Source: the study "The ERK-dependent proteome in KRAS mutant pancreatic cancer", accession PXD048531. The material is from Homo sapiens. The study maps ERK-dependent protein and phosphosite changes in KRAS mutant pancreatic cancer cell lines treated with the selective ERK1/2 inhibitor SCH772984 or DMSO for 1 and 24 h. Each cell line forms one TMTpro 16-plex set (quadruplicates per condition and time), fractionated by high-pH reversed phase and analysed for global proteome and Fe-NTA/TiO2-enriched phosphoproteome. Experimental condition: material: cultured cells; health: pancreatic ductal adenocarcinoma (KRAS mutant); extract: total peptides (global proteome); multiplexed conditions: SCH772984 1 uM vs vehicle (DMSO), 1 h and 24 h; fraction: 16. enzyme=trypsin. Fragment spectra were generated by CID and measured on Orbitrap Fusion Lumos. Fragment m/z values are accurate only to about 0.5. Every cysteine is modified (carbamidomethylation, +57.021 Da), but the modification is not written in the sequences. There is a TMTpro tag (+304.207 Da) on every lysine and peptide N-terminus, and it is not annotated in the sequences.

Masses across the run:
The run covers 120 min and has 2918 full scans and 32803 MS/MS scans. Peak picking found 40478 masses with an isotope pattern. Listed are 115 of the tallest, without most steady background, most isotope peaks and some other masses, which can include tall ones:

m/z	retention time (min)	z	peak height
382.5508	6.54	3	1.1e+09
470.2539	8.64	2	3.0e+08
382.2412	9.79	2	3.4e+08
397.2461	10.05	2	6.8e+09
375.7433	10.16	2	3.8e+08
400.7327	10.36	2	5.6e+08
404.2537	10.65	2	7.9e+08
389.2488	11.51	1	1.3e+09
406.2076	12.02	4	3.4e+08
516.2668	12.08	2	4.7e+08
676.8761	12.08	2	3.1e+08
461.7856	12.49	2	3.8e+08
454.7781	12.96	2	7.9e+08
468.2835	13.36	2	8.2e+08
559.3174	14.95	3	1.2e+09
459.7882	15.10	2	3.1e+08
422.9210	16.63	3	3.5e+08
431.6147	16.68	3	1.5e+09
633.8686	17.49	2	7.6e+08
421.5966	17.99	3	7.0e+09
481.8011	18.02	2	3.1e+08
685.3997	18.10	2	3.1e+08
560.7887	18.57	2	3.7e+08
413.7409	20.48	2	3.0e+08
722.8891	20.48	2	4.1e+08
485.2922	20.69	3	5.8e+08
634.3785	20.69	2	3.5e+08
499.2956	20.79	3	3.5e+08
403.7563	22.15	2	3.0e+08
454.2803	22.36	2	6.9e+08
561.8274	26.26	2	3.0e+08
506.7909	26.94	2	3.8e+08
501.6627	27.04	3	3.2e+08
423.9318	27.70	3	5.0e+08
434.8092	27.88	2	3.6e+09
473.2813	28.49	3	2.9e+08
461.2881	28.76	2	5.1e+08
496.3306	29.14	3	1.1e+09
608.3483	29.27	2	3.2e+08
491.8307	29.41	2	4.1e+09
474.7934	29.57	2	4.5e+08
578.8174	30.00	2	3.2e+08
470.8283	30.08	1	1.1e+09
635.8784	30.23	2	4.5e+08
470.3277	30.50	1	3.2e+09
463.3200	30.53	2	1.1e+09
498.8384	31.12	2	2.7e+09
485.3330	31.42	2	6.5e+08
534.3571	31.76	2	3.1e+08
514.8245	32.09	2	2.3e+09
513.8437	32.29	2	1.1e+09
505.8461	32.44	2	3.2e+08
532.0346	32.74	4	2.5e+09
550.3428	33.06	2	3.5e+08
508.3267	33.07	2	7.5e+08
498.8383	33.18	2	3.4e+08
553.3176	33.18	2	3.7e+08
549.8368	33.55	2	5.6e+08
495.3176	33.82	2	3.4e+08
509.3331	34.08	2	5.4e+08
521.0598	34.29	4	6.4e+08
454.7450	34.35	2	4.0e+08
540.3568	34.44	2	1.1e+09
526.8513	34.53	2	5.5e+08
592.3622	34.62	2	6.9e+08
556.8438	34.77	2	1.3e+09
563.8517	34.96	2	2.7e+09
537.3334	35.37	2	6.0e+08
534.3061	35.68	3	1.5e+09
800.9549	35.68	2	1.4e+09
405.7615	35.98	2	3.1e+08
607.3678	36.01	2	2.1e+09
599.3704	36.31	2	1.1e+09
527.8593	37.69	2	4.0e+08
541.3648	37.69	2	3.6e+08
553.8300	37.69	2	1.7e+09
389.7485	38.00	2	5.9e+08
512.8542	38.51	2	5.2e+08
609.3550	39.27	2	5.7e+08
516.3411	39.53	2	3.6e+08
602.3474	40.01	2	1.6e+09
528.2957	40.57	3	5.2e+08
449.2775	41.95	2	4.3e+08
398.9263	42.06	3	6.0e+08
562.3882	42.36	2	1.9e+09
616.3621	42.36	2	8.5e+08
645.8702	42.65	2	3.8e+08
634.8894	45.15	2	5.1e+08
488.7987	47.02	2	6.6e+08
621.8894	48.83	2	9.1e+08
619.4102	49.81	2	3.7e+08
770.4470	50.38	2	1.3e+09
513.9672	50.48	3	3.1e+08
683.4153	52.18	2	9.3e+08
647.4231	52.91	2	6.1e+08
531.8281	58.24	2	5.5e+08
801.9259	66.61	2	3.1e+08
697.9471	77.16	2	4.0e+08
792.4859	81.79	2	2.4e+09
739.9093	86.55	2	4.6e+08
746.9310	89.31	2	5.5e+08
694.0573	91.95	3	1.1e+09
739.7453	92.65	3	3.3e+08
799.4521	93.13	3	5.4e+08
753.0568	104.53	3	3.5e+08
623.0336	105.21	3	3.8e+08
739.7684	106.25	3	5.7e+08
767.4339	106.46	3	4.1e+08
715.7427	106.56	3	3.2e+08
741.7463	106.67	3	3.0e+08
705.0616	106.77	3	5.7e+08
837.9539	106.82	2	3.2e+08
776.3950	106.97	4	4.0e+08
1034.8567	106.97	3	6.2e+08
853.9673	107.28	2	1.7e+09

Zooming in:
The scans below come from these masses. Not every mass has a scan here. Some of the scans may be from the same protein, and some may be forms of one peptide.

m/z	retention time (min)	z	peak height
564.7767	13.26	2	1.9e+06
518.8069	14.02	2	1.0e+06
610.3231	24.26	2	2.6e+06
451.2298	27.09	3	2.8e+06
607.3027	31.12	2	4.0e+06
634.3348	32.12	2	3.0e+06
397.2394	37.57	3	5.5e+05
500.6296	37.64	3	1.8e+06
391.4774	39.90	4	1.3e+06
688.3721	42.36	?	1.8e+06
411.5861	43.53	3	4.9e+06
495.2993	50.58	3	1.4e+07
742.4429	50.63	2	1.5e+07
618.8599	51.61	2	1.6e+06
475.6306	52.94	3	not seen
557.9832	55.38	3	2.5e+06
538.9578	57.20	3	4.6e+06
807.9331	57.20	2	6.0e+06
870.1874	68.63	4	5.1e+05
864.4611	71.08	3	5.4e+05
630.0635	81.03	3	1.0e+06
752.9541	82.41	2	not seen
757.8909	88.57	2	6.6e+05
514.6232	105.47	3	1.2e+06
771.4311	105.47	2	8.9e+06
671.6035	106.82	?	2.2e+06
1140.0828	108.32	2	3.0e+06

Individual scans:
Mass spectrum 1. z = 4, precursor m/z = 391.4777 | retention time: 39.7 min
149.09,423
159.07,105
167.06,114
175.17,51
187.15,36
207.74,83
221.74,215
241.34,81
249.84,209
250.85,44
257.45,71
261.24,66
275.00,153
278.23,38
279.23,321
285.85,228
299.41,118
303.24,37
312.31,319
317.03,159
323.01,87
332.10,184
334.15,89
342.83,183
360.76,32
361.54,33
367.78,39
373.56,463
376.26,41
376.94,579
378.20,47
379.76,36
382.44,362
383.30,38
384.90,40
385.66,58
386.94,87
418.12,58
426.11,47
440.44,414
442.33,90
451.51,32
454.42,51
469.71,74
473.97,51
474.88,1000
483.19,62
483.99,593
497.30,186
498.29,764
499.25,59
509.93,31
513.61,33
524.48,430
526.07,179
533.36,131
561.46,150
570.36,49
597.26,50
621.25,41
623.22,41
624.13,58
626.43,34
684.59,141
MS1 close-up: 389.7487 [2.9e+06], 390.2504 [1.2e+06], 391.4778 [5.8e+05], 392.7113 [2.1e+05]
Proposed peptides: {"HAGPIVSVWHR": 0.99}
Protein: Regulation of nuclear pre-mRNA domain-containing protein 1B (RPRD1B, Q9NQG5)
Fragment assignments: 159.07 W immonium, 175.17 y1, 221.74 b1 2+, 249.84 y3 2+, 285.85 b3 2+, 299.41 y4 2+, 312.31 y2, 332.10 y8 3+, 342.83 y5 2+, 440.44 b6 2+, 442.33 b1, 474.88 b7-H2O 2+, 483.99 b7 2+, 497.30 y8 2+, 498.29 y3, 499.25 y3 M+1, 524.48 b8-H2O 2+, 526.07 y9 2+, 533.36 b8 2+, 561.46 y10 2+, 570.36 b3, 626.43 b9 2+, 684.59 y5

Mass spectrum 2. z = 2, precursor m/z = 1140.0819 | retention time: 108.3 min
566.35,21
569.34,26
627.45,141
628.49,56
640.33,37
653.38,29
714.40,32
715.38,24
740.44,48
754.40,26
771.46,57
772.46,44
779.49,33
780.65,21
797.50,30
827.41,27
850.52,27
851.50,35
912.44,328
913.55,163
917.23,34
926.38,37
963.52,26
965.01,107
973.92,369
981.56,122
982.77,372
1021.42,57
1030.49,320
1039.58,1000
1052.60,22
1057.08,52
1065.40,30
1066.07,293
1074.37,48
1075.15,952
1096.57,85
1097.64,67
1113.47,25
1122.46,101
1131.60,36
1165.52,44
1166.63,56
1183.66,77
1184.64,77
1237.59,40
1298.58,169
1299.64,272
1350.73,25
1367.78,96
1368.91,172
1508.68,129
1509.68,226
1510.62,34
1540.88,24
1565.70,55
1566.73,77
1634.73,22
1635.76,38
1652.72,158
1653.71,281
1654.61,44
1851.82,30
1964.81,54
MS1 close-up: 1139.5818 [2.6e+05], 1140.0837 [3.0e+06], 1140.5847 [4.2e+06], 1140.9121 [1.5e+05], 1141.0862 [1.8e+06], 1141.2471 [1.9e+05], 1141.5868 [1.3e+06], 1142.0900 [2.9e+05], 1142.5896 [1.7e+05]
Proposed peptides: {"SSSSSGDPSSDPLGSPTLLAL": 0.99}
Protein: Fos-related antigen 1 (FOSL1, P15407)
Fragment assignments: 566.35 b3, 627.45 y6, 628.49 y6 M+1, 653.38 b4, 714.40 y7, 740.44 b5, 754.40 y8-NH3, 771.46 y8, 779.49 b6-H2O, 780.65 b6-H2O M+1, 797.50 b6, 912.44 b7, 913.55 b7 M+1, 963.52 y10-H2O, 981.56 y10, 1096.57 b9 or y11, 1165.52 b10-H2O, 1298.58 b11, 1367.78 y14, 1508.68 b13, 1565.70 b14, 1634.73 b15-H2O, 1635.76 b15-NH3, 1652.72 b15

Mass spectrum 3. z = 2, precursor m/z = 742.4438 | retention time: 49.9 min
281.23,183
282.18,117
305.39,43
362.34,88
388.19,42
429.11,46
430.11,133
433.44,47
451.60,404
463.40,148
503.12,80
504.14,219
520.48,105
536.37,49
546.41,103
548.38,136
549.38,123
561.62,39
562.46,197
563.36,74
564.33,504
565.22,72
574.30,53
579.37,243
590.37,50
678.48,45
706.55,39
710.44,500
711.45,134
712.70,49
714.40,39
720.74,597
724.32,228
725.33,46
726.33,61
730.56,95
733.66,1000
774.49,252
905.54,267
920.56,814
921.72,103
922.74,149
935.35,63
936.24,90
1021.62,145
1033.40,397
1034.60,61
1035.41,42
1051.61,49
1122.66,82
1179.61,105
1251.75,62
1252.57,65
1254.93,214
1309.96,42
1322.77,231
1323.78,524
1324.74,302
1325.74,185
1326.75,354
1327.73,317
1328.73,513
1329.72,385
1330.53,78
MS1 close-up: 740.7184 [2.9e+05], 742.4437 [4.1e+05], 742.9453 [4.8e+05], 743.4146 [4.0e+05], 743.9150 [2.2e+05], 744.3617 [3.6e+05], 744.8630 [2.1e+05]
Proposed peptides: {"GTTPLMQK": 0.99}
Protein: a variant or close relative of Catenin delta-1 (CTNND1, O60716)
Fragment assignments: 362.34 b1, 433.44 y1-H2O, 463.40 b2, 536.37 a3, 546.41 b3-H2O, 564.33 b3, 565.22 b3 M+1, 579.37 y2, 710.44 y3, 711.45 y3 M+1, 733.66 prec-H2O 2+, 774.49 b5, 905.54 b6, 920.56 y5, 921.72 y5 M+1, 1021.62 y6, 1122.66 y7

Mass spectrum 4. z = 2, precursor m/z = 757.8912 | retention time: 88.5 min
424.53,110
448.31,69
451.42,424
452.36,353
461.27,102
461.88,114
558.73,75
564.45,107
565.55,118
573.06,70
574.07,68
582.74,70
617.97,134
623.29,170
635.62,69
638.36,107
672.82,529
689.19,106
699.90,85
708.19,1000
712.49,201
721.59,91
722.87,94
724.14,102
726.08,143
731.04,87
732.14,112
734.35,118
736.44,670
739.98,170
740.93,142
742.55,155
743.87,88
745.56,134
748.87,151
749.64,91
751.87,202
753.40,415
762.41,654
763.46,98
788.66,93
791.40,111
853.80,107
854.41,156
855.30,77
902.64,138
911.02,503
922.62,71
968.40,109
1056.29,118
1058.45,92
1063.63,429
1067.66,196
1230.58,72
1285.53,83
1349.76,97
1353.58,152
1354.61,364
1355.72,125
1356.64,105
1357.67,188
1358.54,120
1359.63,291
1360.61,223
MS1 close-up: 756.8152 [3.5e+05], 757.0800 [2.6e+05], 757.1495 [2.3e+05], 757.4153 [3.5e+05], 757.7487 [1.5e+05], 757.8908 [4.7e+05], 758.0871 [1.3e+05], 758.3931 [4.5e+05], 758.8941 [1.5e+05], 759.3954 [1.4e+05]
Proposed peptides: {"FWDASGVCLR": 0.98}
Protein: LLGL scribble cell polarity complex component 2 (LLGL2, Q6P1M3)
Fragment assignments: 448.31 y3, 638.36 b2, 748.87 prec-H2O 2+, 753.40 b3, 762.41 y7, 763.46 y7 M+1, 968.40 b6, 1063.63 y9, 1067.66 b7

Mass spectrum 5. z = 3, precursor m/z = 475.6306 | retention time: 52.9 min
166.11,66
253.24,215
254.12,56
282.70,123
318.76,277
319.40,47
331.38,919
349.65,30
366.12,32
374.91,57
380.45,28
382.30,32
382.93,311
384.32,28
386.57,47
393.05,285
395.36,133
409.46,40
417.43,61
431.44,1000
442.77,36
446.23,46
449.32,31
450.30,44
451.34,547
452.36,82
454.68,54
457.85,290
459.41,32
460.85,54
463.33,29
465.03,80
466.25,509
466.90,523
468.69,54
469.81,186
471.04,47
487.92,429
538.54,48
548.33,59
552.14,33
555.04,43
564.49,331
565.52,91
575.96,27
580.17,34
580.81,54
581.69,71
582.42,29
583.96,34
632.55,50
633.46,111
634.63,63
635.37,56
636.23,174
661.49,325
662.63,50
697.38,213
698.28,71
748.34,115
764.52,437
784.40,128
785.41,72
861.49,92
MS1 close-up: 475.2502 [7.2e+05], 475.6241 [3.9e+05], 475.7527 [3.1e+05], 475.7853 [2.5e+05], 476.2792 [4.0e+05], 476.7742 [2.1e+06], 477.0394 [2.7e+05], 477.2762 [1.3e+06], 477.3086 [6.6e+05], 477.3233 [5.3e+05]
Proposed peptides: {"M(+15.99)LAQPLK": 0.99}
Protein: Serine hydroxymethyltransferase, cytosolic (SHMT1, P34896)
Fragment assignments: 282.70 y2 2+, 318.76 b3 2+, 331.38 y3 2+, 382.93 b4 2+, 395.36 y4 2+, 431.44 b5 2+, 451.34 y1, 469.81 prec-H2O 3+, 564.49 y2, 565.52 y2 M+1, 661.49 y3, 662.63 y3 M+1, 764.52 b4, 861.49 b5

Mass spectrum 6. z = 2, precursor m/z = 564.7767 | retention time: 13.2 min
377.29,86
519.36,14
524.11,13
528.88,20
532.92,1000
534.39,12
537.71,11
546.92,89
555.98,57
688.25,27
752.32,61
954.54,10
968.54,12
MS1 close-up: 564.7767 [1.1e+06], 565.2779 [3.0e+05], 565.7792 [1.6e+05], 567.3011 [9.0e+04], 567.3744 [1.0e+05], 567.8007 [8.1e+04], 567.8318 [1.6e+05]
Proposed peptides: {"NM(+15.99)ADAMR": 0.90}
Protein: ATP-citrate synthase (ACLY, P53396)
Fragment assignments: 377.29 y3, 555.98 prec-H2O 2+, 752.32 b4, 954.54 b6

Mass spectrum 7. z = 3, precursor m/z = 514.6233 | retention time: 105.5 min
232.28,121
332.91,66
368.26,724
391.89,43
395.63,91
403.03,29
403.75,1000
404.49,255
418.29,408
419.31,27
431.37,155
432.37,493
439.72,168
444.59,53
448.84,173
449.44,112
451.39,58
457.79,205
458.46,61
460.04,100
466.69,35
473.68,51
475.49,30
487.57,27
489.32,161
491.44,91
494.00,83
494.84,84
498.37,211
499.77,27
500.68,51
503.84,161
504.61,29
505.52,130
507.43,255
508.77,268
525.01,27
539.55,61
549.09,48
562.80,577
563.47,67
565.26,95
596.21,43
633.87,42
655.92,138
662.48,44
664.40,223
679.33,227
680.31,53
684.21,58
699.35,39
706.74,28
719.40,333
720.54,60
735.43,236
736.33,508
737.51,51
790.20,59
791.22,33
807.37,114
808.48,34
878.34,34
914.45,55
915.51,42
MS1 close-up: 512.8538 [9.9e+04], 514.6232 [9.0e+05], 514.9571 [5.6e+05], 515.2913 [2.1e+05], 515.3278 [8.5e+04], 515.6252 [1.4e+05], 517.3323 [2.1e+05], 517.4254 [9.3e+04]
Proposed peptides: {"IVFAAGNFWGR": 0.99}
Protein: Ornithine aminotransferase, mitochondrial (OAT, P04181)
Fragment assignments: 232.28 y2, 368.26 b4 2+ or y6 2+, 403.75 b5 2+, 418.29 b1 or y3, 432.37 b6 2+, 439.72 y8 2+, 489.32 a2 or b7 2+, 508.77 prec-H2O 3+, 562.80 y10 2+ or b8 2+, 565.26 y4, 655.92 b9 2+, 664.40 b3, 679.33 y5, 680.31 y5 M+1, 735.43 b4, 736.33 y6, 737.51 y6 M+1, 807.37 y7, 808.48 y7 M+1, 878.34 y8

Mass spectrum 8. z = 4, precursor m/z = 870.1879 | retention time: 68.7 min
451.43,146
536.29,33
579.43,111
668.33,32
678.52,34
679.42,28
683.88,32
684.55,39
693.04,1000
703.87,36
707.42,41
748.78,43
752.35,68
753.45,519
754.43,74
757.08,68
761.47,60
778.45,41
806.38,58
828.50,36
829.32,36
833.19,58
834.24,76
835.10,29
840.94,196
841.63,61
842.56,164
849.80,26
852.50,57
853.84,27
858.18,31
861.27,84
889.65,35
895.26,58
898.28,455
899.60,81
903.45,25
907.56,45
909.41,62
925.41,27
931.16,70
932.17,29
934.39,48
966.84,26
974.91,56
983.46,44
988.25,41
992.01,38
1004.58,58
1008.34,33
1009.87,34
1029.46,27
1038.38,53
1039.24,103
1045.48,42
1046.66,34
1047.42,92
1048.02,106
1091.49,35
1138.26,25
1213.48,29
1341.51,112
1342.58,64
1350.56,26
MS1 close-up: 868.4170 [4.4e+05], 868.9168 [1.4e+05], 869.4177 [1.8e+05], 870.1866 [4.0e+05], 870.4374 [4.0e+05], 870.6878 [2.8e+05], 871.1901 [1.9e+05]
Proposed peptides: {"DFGEPGPSSGNGGGYGGPAQPPAAAQAAQQK": 0.90}
Protein: Fos-related antigen 1 (FOSL1, P15407)
Fragment assignments: 451.43 y1, 579.43 y2, 693.04 y11 2+, 707.42 y3, 753.45 b4, 754.43 b4 M+1, 778.45 y4, 840.94 y14 2+, 842.56 b15 2+, 861.27 y15-NH3 2+, 898.28 y16 2+, 899.60 b17 2+, 907.56 b6, 1004.58 b7, 1008.34 y18 2+, 1047.42 b20 2+, 1091.49 b8, 1341.51 b27-H2O 2+

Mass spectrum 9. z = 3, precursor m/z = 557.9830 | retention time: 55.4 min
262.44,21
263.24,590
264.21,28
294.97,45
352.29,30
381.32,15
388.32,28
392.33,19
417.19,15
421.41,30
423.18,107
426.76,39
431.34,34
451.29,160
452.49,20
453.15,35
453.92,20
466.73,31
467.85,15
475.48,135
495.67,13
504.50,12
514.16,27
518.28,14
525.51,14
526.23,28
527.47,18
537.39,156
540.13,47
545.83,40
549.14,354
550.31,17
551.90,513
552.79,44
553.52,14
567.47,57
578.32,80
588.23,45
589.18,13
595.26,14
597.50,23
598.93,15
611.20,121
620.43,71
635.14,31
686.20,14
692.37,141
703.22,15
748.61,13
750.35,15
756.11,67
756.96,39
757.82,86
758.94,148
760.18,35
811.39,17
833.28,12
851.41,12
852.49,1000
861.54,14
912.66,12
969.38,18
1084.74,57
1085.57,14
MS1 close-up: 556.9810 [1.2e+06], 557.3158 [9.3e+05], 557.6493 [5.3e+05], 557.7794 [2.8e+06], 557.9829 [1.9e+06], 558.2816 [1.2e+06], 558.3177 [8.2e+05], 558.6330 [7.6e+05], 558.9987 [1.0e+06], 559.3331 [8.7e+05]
Proposed peptides: {"VYPFTGDHK": 0.99}
Protein: ATP-citrate synthase (ACLY, P53396)
Fragment assignments: 294.97 y2 2+, 352.29 y3 2+, 431.34 y5 2+, 451.29 y1, 551.90 prec-H2O 3+, 567.47 b2, 588.23 y2, 589.18 y2 M+1, 611.20 b8 2+, 635.14 y8 2+, 1084.74 b7, 1085.57 b7 M+1

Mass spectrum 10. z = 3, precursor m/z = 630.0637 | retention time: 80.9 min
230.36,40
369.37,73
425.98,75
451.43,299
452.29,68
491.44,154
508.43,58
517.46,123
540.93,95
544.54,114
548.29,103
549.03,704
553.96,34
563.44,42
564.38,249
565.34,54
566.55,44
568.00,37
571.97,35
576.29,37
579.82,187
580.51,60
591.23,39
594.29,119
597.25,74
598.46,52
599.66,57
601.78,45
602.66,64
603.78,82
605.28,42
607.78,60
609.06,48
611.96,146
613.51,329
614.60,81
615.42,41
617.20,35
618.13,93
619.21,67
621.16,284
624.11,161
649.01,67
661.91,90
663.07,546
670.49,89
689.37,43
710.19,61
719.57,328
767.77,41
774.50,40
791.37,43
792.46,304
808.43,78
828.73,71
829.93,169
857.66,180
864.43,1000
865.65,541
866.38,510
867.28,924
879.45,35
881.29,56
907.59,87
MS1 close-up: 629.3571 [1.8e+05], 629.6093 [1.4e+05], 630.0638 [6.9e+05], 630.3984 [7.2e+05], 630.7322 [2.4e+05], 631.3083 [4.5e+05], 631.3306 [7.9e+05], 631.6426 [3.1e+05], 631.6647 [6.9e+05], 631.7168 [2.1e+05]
Proposed peptides: {"KLMDEVIK": 0.99}
Protein: Exosome complex component RRP43 (EXOSC8, Q96B26)
Fragment assignments: 451.43 y1, 452.29 y1 M+1, 491.44 b3 2+, 549.03 b4 2+, 564.38 y2, 565.34 y2 M+1, 576.29 y7 2+, 613.51 b5 2+, 624.11 prec-H2O 3+, 663.07 b6 2+, 719.57 b7 2+, 792.46 y4, 907.59 y5

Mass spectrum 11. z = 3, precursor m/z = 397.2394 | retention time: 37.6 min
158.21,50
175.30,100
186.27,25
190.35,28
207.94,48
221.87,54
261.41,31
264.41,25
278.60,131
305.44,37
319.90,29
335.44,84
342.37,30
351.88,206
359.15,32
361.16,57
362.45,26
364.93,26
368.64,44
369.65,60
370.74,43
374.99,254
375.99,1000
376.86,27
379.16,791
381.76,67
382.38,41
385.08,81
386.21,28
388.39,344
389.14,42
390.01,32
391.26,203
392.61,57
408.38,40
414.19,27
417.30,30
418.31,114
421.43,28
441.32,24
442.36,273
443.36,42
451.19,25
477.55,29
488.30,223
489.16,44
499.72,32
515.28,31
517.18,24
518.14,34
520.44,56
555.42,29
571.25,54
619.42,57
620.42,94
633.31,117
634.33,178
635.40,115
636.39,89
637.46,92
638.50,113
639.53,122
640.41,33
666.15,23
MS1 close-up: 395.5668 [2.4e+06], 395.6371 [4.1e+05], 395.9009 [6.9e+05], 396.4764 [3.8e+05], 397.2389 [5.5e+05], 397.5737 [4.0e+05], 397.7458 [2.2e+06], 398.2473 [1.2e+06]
Proposed peptides: {"HLM(+15.99)LLSR": 0.95}
Protein: Replication factor C subunit 1 (RFC1, P35251)
Fragment assignments: 175.30 y1, 278.60 b2 2+, 351.88 b3 2+, 374.99 y6 2+, 391.26 prec-H2O 3+, 442.36 b1, 443.36 b1 M+1, 488.30 y4, 489.16 y4 M+1, 555.42 b2

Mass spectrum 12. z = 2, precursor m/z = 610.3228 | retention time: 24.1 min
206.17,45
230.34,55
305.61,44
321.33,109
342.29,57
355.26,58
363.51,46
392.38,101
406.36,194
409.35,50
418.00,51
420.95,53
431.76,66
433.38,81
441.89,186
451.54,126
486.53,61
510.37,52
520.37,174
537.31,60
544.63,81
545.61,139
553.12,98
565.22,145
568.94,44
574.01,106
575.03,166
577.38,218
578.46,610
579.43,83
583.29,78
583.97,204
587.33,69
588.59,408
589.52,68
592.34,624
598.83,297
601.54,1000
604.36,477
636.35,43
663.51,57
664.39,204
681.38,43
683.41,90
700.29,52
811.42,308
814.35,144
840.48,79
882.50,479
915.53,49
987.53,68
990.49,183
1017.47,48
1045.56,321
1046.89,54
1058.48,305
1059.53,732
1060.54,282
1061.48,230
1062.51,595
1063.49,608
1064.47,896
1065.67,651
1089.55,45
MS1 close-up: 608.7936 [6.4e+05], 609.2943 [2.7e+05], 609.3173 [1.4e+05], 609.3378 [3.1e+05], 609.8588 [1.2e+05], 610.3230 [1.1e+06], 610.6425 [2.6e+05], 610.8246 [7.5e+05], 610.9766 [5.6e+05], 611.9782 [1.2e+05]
Proposed peptides: {"TNYQAYR": 0.99}
Protein: Replication factor C subunit 1 (RFC1, P35251)
Fragment assignments: 406.36 b1, 409.35 y3, 520.37 b2, 537.31 y4, 601.54 prec-H2O 2+, 683.41 b3, 700.29 y5, 811.42 b4, 814.35 y6, 882.50 b5, 1017.47 a6, 1045.56 b6

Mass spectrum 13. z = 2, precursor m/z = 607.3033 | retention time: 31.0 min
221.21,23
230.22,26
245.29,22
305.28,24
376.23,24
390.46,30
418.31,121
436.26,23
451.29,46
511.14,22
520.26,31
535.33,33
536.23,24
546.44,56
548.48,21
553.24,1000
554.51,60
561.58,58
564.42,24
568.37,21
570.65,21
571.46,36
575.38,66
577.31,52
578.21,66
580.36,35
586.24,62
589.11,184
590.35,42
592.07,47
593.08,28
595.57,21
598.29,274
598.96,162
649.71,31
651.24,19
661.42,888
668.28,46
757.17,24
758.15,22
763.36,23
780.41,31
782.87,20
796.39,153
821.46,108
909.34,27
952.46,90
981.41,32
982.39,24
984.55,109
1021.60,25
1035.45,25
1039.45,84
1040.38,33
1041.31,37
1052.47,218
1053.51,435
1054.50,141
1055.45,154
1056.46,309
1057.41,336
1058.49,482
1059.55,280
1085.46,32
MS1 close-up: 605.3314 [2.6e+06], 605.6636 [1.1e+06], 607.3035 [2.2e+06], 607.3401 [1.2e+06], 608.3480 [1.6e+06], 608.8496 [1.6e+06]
Proposed peptides: {"LQDCMSR": 0.99}
Protein: Exosome complex component RRP43 (EXOSC8, Q96B26)
Fragment assignments: 376.23 y3-NH3, 418.31 b1, 535.33 y4-H2O, 546.44 b2, 553.24 y4, 598.29 prec-H2O 2+, 651.24 y5-NH3, 661.42 b3, 668.28 y5, 796.39 y6, 821.46 b4, 952.46 b5, 1021.60 b6-H2O, 1039.45 b6, 1040.38 b6 M+1

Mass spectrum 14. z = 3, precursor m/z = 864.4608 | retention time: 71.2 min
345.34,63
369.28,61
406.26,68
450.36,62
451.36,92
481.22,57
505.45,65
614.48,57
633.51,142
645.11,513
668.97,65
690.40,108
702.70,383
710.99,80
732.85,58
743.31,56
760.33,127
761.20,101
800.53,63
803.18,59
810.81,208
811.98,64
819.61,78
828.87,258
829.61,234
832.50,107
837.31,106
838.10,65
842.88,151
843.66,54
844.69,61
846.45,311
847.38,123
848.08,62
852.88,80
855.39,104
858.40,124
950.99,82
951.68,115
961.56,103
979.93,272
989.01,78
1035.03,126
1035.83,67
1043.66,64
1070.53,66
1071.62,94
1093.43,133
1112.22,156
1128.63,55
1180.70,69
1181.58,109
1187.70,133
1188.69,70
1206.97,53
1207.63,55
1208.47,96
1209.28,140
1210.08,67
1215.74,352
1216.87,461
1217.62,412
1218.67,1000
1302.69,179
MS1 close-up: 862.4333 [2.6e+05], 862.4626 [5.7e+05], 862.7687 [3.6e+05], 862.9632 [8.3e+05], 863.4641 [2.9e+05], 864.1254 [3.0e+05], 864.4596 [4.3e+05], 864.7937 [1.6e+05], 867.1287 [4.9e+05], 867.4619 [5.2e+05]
Proposed peptides: {"TVQGPPTSDDIFEREYK selected as M+1": 0.99}
Protein: Ornithine aminotransferase, mitochondrial (OAT, P04181)
Fragment assignments: 406.26 b1, 450.36 y4 2+, 451.36 y1, 505.45 b2, 614.48 y2, 633.51 b3, 645.11 y7 2+, 690.40 b4, 702.70 y8 2+, 743.31 y3, 760.33 y9 2+, 846.45 b13 2+, 858.40 prec-H2O 3+, 950.99 y13 2+, 979.93 y14 2+ or b15-H2O 2+, 989.01 b15 2+, 1043.66 y15 2+, 1070.53 b16 2+, 1093.43 y16 2+, 1187.70 b9, 1188.69 b9 M+1, 1302.69 b10

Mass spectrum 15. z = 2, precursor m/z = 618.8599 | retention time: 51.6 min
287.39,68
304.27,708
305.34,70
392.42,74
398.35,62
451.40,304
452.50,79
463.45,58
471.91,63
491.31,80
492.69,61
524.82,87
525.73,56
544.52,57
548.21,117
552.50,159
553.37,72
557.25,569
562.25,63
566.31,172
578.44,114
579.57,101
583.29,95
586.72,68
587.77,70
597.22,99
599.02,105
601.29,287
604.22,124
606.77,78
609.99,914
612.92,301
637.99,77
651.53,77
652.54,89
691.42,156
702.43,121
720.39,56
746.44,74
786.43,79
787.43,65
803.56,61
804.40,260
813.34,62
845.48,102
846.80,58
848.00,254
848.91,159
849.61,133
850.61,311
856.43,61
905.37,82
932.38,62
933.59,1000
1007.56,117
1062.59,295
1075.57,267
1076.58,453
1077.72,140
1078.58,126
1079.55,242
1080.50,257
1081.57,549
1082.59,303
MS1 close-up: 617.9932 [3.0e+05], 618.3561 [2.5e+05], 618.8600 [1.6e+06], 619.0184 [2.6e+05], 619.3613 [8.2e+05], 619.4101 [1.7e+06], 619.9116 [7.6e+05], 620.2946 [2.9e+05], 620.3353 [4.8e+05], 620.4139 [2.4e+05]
Proposed peptides: {"SVSLLEER": 0.99}
Protein: Carbohydrate sulfotransferase 3 (CHST3, Q7LGC8)
Fragment assignments: 304.27 y2, 463.45 a2, 491.31 b2, 578.44 b3, 609.99 prec-H2O 2+, 691.42 b4, 746.44 y6, 786.43 b5-H2O, 804.40 b5, 845.48 y7, 933.59 b6, 1062.59 b7

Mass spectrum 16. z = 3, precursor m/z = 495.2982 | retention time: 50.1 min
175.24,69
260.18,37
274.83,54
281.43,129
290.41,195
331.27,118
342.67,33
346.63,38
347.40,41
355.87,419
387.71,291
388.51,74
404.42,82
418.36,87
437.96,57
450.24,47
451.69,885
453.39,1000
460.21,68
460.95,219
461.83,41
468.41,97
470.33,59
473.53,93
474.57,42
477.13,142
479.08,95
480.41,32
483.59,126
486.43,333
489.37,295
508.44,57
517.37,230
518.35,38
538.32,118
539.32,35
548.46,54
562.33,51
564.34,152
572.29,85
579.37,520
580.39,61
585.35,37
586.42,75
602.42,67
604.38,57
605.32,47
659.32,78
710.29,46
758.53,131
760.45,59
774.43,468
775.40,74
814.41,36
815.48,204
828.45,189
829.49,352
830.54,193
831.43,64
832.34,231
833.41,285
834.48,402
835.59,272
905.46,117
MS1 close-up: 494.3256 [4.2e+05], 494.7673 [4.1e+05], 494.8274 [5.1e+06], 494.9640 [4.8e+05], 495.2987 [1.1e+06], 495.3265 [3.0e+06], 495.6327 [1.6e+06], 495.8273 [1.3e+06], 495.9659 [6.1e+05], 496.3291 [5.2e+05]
Same neutral mass as scan 3, at another charge and at about the same time. Recurring here: that scan's b3, b5, b6, y2 and y3.
Proposed peptides: {"GTTPLMQK": 0.90}
Protein: a variant or close relative of Catenin delta-1 (CTNND1, O60716)
Fragment assignments: 290.41 y2 2+, 331.27 b4 2+, 355.87 y3 2+, 387.71 b5 2+, 453.39 b6 2+, 460.95 y5 2+, 489.37 prec-H2O 3+, 517.37 b7 2+, 564.34 b3, 579.37 y2, 580.39 y2 M+1, 710.29 y3, 774.43 b5, 775.40 b5 M+1, 905.46 b6

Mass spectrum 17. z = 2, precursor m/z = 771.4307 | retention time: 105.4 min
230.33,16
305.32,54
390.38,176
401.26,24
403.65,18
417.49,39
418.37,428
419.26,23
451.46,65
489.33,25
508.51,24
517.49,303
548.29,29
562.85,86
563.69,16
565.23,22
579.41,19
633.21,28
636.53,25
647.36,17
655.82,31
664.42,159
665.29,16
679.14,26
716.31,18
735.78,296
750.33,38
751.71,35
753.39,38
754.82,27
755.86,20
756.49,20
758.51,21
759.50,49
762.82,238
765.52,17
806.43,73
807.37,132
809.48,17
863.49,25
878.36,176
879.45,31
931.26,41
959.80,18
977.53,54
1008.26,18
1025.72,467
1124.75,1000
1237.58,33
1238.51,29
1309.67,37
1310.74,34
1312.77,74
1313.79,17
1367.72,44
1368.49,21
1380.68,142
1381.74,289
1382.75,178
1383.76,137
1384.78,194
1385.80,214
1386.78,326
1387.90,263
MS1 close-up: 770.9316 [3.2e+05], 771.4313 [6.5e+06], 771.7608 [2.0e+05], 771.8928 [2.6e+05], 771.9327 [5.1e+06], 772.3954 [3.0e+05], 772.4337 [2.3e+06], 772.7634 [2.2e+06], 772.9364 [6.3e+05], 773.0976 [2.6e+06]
Same neutral mass as scan 7, in a different charge state and at about the same time. Shared peaks include that scan's b3, b4, y4, y7 and y8.
Proposed peptides: {"IVFAAGNFWGR": 0.99}
Protein: Ornithine aminotransferase, mitochondrial (OAT, P04181)
Fragment assignments: 390.38 a1, 401.26 y3-NH3, 418.37 y3 or b1, 489.33 a2, 517.49 b2, 548.29 y4-NH3, 562.85 y10 2+, 565.23 y4, 636.53 a3, 664.42 b3, 665.29 b3 M+1, 735.78 b4, 762.82 prec-H2O 2+, 806.43 b5, 807.37 y7, 863.49 b6, 878.36 y8, 879.45 y8 M+1, 977.53 b7, 1025.72 y9, 1124.75 y10 or b8, 1367.72 b10

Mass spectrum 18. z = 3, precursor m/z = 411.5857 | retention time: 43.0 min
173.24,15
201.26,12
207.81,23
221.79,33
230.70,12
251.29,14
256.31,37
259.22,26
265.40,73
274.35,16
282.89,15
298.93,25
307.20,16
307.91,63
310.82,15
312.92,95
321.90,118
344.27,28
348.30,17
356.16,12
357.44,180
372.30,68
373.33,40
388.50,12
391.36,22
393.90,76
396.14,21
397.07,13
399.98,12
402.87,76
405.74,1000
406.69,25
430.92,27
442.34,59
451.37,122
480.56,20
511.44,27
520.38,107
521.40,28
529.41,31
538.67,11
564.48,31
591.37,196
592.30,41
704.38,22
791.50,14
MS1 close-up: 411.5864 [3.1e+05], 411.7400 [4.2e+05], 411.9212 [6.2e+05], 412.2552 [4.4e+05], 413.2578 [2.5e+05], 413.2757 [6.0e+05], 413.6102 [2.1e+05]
Proposed peptides: {"HSLAFVVR": 0.99}
Protein: Ribosomal protein uL30-like (RPL7L1, Q6DKI1)
Fragment assignments: 221.79 b1 2+, 265.40 b2 2+, 312.92 b3-H2O 2+, 321.90 b3 2+, 357.44 b4 2+, 405.74 prec-H2O 3+, 430.92 b5 2+, 442.34 b1, 480.56 b6 2+, 511.44 b2-H2O, 520.38 y4, 521.40 y4 M+1, 529.41 b2, 591.37 y5, 592.30 y5 M+1, 704.38 y6, 791.50 y7

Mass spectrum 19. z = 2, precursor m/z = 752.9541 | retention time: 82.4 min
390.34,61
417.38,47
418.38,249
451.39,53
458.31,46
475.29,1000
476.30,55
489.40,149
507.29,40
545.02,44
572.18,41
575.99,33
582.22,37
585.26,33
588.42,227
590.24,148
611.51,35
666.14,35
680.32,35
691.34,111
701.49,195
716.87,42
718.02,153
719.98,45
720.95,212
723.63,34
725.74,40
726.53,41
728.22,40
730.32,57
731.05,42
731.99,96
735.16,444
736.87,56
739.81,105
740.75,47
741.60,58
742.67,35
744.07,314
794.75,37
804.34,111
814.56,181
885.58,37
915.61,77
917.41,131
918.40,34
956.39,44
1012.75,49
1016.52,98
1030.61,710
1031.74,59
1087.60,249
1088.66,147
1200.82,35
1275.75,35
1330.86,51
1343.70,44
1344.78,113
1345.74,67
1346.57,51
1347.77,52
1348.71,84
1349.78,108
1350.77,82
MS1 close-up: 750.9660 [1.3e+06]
Proposed peptides: {"LAVLITN(+0.98)SNVR": 0.99}
Protein: Galactokinase (GALK1, P51570)
Fragment assignments: 390.34 a1, 418.38 b1, 458.31 y4-NH3, 475.29 y4, 476.30 y4 M+1, 489.40 b2, 572.18 y5-H2O, 588.42 b3, 590.24 y5, 691.34 y6, 701.49 b4, 744.07 prec-H2O 2+, 804.34 y7, 814.56 b5, 915.61 b6, 917.41 y8, 918.40 y8 M+1, 1012.75 b7-H2O, 1016.52 y9, 1030.61 b7, 1031.74 b7 M+1, 1087.60 y10, 1088.66 y10 M+1, 1330.86 b10

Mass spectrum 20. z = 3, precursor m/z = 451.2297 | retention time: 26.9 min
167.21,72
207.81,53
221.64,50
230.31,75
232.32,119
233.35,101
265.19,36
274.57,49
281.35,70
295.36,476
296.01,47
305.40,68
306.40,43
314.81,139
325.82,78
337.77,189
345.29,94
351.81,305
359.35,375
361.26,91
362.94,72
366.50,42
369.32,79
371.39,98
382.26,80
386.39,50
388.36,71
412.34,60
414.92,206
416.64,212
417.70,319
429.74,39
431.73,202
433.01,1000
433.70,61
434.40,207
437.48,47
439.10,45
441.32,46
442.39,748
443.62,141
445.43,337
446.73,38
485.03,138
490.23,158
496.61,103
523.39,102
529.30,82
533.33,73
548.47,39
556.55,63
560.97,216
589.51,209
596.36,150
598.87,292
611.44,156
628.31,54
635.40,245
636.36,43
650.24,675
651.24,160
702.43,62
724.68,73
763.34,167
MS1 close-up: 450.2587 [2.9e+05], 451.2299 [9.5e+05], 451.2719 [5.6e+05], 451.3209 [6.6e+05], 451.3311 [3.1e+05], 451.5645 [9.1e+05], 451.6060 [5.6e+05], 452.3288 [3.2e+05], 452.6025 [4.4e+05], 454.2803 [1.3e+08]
Proposed peptides: {"HFLCEEGR": 0.99}
Protein: E3 ubiquitin-protein ligase ZNF598 (ZNF598, Q86UK7)
Fragment assignments: 221.64 b1 2+, 295.36 b2 2+, 325.82 y5 2+, 351.81 b3 2+, 361.26 y3, 382.26 y6 2+, 431.73 b4 2+, 442.39 b1, 445.43 prec-H2O 3+, 490.23 y4, 496.61 b5 2+, 560.97 b6 2+, 589.51 b7 2+, 650.24 y5, 651.24 y5 M+1, 702.43 b3, 763.34 y6

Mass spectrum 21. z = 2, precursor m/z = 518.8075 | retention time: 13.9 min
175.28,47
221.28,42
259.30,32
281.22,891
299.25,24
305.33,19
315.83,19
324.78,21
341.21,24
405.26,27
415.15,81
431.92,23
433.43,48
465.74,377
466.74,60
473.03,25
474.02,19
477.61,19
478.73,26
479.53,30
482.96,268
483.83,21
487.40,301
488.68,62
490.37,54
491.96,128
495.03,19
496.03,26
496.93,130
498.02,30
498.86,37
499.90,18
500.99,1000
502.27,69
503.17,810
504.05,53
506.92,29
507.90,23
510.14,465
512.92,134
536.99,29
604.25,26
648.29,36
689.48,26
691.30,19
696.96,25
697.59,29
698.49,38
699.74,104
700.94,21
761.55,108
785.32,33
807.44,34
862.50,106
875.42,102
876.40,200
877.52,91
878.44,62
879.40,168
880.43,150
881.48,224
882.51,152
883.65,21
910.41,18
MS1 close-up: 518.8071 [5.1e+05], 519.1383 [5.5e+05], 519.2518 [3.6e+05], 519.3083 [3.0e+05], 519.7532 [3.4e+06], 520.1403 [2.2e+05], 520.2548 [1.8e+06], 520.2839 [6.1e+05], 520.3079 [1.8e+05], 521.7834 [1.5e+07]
Proposed peptides: {"ANGTLTR": 0.40}
Protein: Catenin delta-1 (CTNND1, O60716), if the peptide is right
Fragment assignments: 175.28 y1, 510.14 prec-H2O 2+, 648.29 b4, 761.55 b5, 862.50 b6

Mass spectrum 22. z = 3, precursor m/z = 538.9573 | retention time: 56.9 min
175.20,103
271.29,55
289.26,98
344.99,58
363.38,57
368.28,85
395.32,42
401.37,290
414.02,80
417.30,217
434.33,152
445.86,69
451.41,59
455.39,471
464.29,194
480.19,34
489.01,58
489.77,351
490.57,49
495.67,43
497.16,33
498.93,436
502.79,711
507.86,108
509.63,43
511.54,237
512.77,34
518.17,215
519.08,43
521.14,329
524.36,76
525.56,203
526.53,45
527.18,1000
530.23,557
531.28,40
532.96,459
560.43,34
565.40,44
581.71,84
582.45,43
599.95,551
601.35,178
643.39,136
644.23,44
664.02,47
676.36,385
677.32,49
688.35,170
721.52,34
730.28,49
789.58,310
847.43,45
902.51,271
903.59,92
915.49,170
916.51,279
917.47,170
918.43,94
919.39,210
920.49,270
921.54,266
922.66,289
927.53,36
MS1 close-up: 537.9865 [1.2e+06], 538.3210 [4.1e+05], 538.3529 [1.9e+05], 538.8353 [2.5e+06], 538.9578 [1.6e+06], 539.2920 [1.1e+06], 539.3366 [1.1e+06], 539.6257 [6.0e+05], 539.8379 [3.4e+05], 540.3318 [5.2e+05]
Proposed peptides: {"FICTTSAIQNR": 0.99}
Protein: ATP-citrate synthase (ACLY, P53396)
Fragment assignments: 175.20 y1, 289.26 y2, 344.99 y6 2+, 395.32 y7 2+, 417.30 y3, 445.86 y8 2+, 455.39 b5-H2O 2+, 464.29 b5 2+, 498.93 b6-H2O 2+, 507.86 b6 2+, 530.23 y4, 531.28 y4 M+1, 532.96 prec-H2O 3+, 565.40 b2, 582.45 y10 2+, 599.95 b8 2+, 601.35 y5, 664.02 b9 2+, 688.35 y6, 789.58 y7, 927.53 b5

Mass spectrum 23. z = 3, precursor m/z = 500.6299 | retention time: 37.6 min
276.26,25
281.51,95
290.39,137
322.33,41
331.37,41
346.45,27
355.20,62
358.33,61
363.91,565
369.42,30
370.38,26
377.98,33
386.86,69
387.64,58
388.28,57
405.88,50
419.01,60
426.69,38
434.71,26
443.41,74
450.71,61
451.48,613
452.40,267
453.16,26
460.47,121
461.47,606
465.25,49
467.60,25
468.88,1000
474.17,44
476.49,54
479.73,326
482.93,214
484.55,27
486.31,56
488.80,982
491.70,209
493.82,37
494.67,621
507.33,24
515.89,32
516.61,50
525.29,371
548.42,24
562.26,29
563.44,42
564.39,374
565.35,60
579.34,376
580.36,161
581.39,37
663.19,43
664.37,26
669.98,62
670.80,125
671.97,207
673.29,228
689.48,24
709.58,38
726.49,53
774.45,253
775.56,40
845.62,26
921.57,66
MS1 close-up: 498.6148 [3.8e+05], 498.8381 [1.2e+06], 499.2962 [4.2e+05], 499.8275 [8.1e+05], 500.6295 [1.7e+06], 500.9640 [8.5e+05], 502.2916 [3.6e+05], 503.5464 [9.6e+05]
Compared with scan 3, the neutral mass is about 15.99 Da heavier. Recurring here: scan 3's b3, b5 and y2. Shifted by that mass: that scan's b6 to 921.57, y3 to 726.49.
Proposed peptides: {"GTTPLM(+15.99)QK": 0.95}
Protein: a variant or close relative of Catenin delta-1 (CTNND1, O60716)
Fragment assignments: 290.39 y2 2+, 363.91 y3 2+, 451.48 y1, 461.47 b6 2+, 468.88 y5 2+, 494.67 prec-H2O 3+, 525.29 b7 2+, 564.39 b3, 565.35 b3 M+1, 579.34 y2, 580.36 y2 M+1, 726.49 y3, 774.45 b5, 775.56 b5 M+1, 921.57 b6

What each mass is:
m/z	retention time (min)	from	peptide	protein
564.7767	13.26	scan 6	NM(+15.99)ADAMR	ACLY
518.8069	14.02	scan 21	ANGTLTR (only a guess)	CTNND1, if the peptide is right
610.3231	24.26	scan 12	TNYQAYR	RFC1
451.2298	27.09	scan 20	HFLCEEGR	ZNF598
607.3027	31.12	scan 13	LQDCMSR	EXOSC8
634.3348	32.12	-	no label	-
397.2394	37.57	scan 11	HLM(+15.99)LLSR	RFC1
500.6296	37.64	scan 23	GTTPLM(+15.99)QK	a variant or close relative of CTNND1
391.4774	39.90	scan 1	HAGPIVSVWHR	RPRD1B
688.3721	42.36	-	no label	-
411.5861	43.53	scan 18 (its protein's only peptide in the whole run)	HSLAFVVR	RPL7L1 (rests on one peptide)
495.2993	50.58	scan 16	GTTPLMQK	a variant or close relative of CTNND1
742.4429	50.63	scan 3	GTTPLMQK	a variant or close relative of CTNND1
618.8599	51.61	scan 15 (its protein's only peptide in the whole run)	SVSLLEER	CHST3 (rests on one peptide)
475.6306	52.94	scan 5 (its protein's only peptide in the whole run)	M(+15.99)LAQPLK	SHMT1 (rests on one peptide)
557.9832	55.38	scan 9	VYPFTGDHK	ACLY
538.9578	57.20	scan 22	FICTTSAIQNR	ACLY
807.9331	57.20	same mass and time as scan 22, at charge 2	FICTTSAIQNR	ACLY
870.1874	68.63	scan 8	DFGEPGPSSGNGGGYGGPAQPPAAAQAAQQK	FOSL1
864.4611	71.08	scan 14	TVQGPPTSDDIFEREYK selected as M+1	OAT
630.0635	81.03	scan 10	KLMDEVIK	EXOSC8
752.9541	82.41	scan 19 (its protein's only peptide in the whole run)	LAVLITN(+0.98)SNVR	GALK1 (rests on one peptide)
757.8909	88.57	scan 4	FWDASGVCLR	LLGL2
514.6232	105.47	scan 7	IVFAAGNFWGR	OAT
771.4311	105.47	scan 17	IVFAAGNFWGR	OAT
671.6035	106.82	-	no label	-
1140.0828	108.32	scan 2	SSSSSGDPSSDPLGSPTLLAL	FOSL1

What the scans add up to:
- Scans 2 and 8: 2 peptides of Fos-related antigen 1 (FOSL1, P15407). These scans cover residues 4-34 and 251-271 of its 271 residues.
- Scans 6, 9 and 22: 3 peptides of ATP-citrate synthase (ACLY, P53396). These scans cover residues 18-28, 530-538 and 555-561 of its 1101 residues.
- Scans 7, 14 and 17: 2 peptides of Ornithine aminotransferase, mitochondrial (OAT, P04181). These scans cover residues 33-49 and 170-180 of its 439 residues.
- Scans 10 and 13: 2 peptides of Exosome complex component RRP43 (EXOSC8, Q96B26). These scans cover residues 248-254 and 264-271 of its 276 residues.
- Scans 11 and 12: 2 peptides of Replication factor C subunit 1 (RFC1, P35251). These scans cover residues 377-383 and 904-910 of its 1148 residues.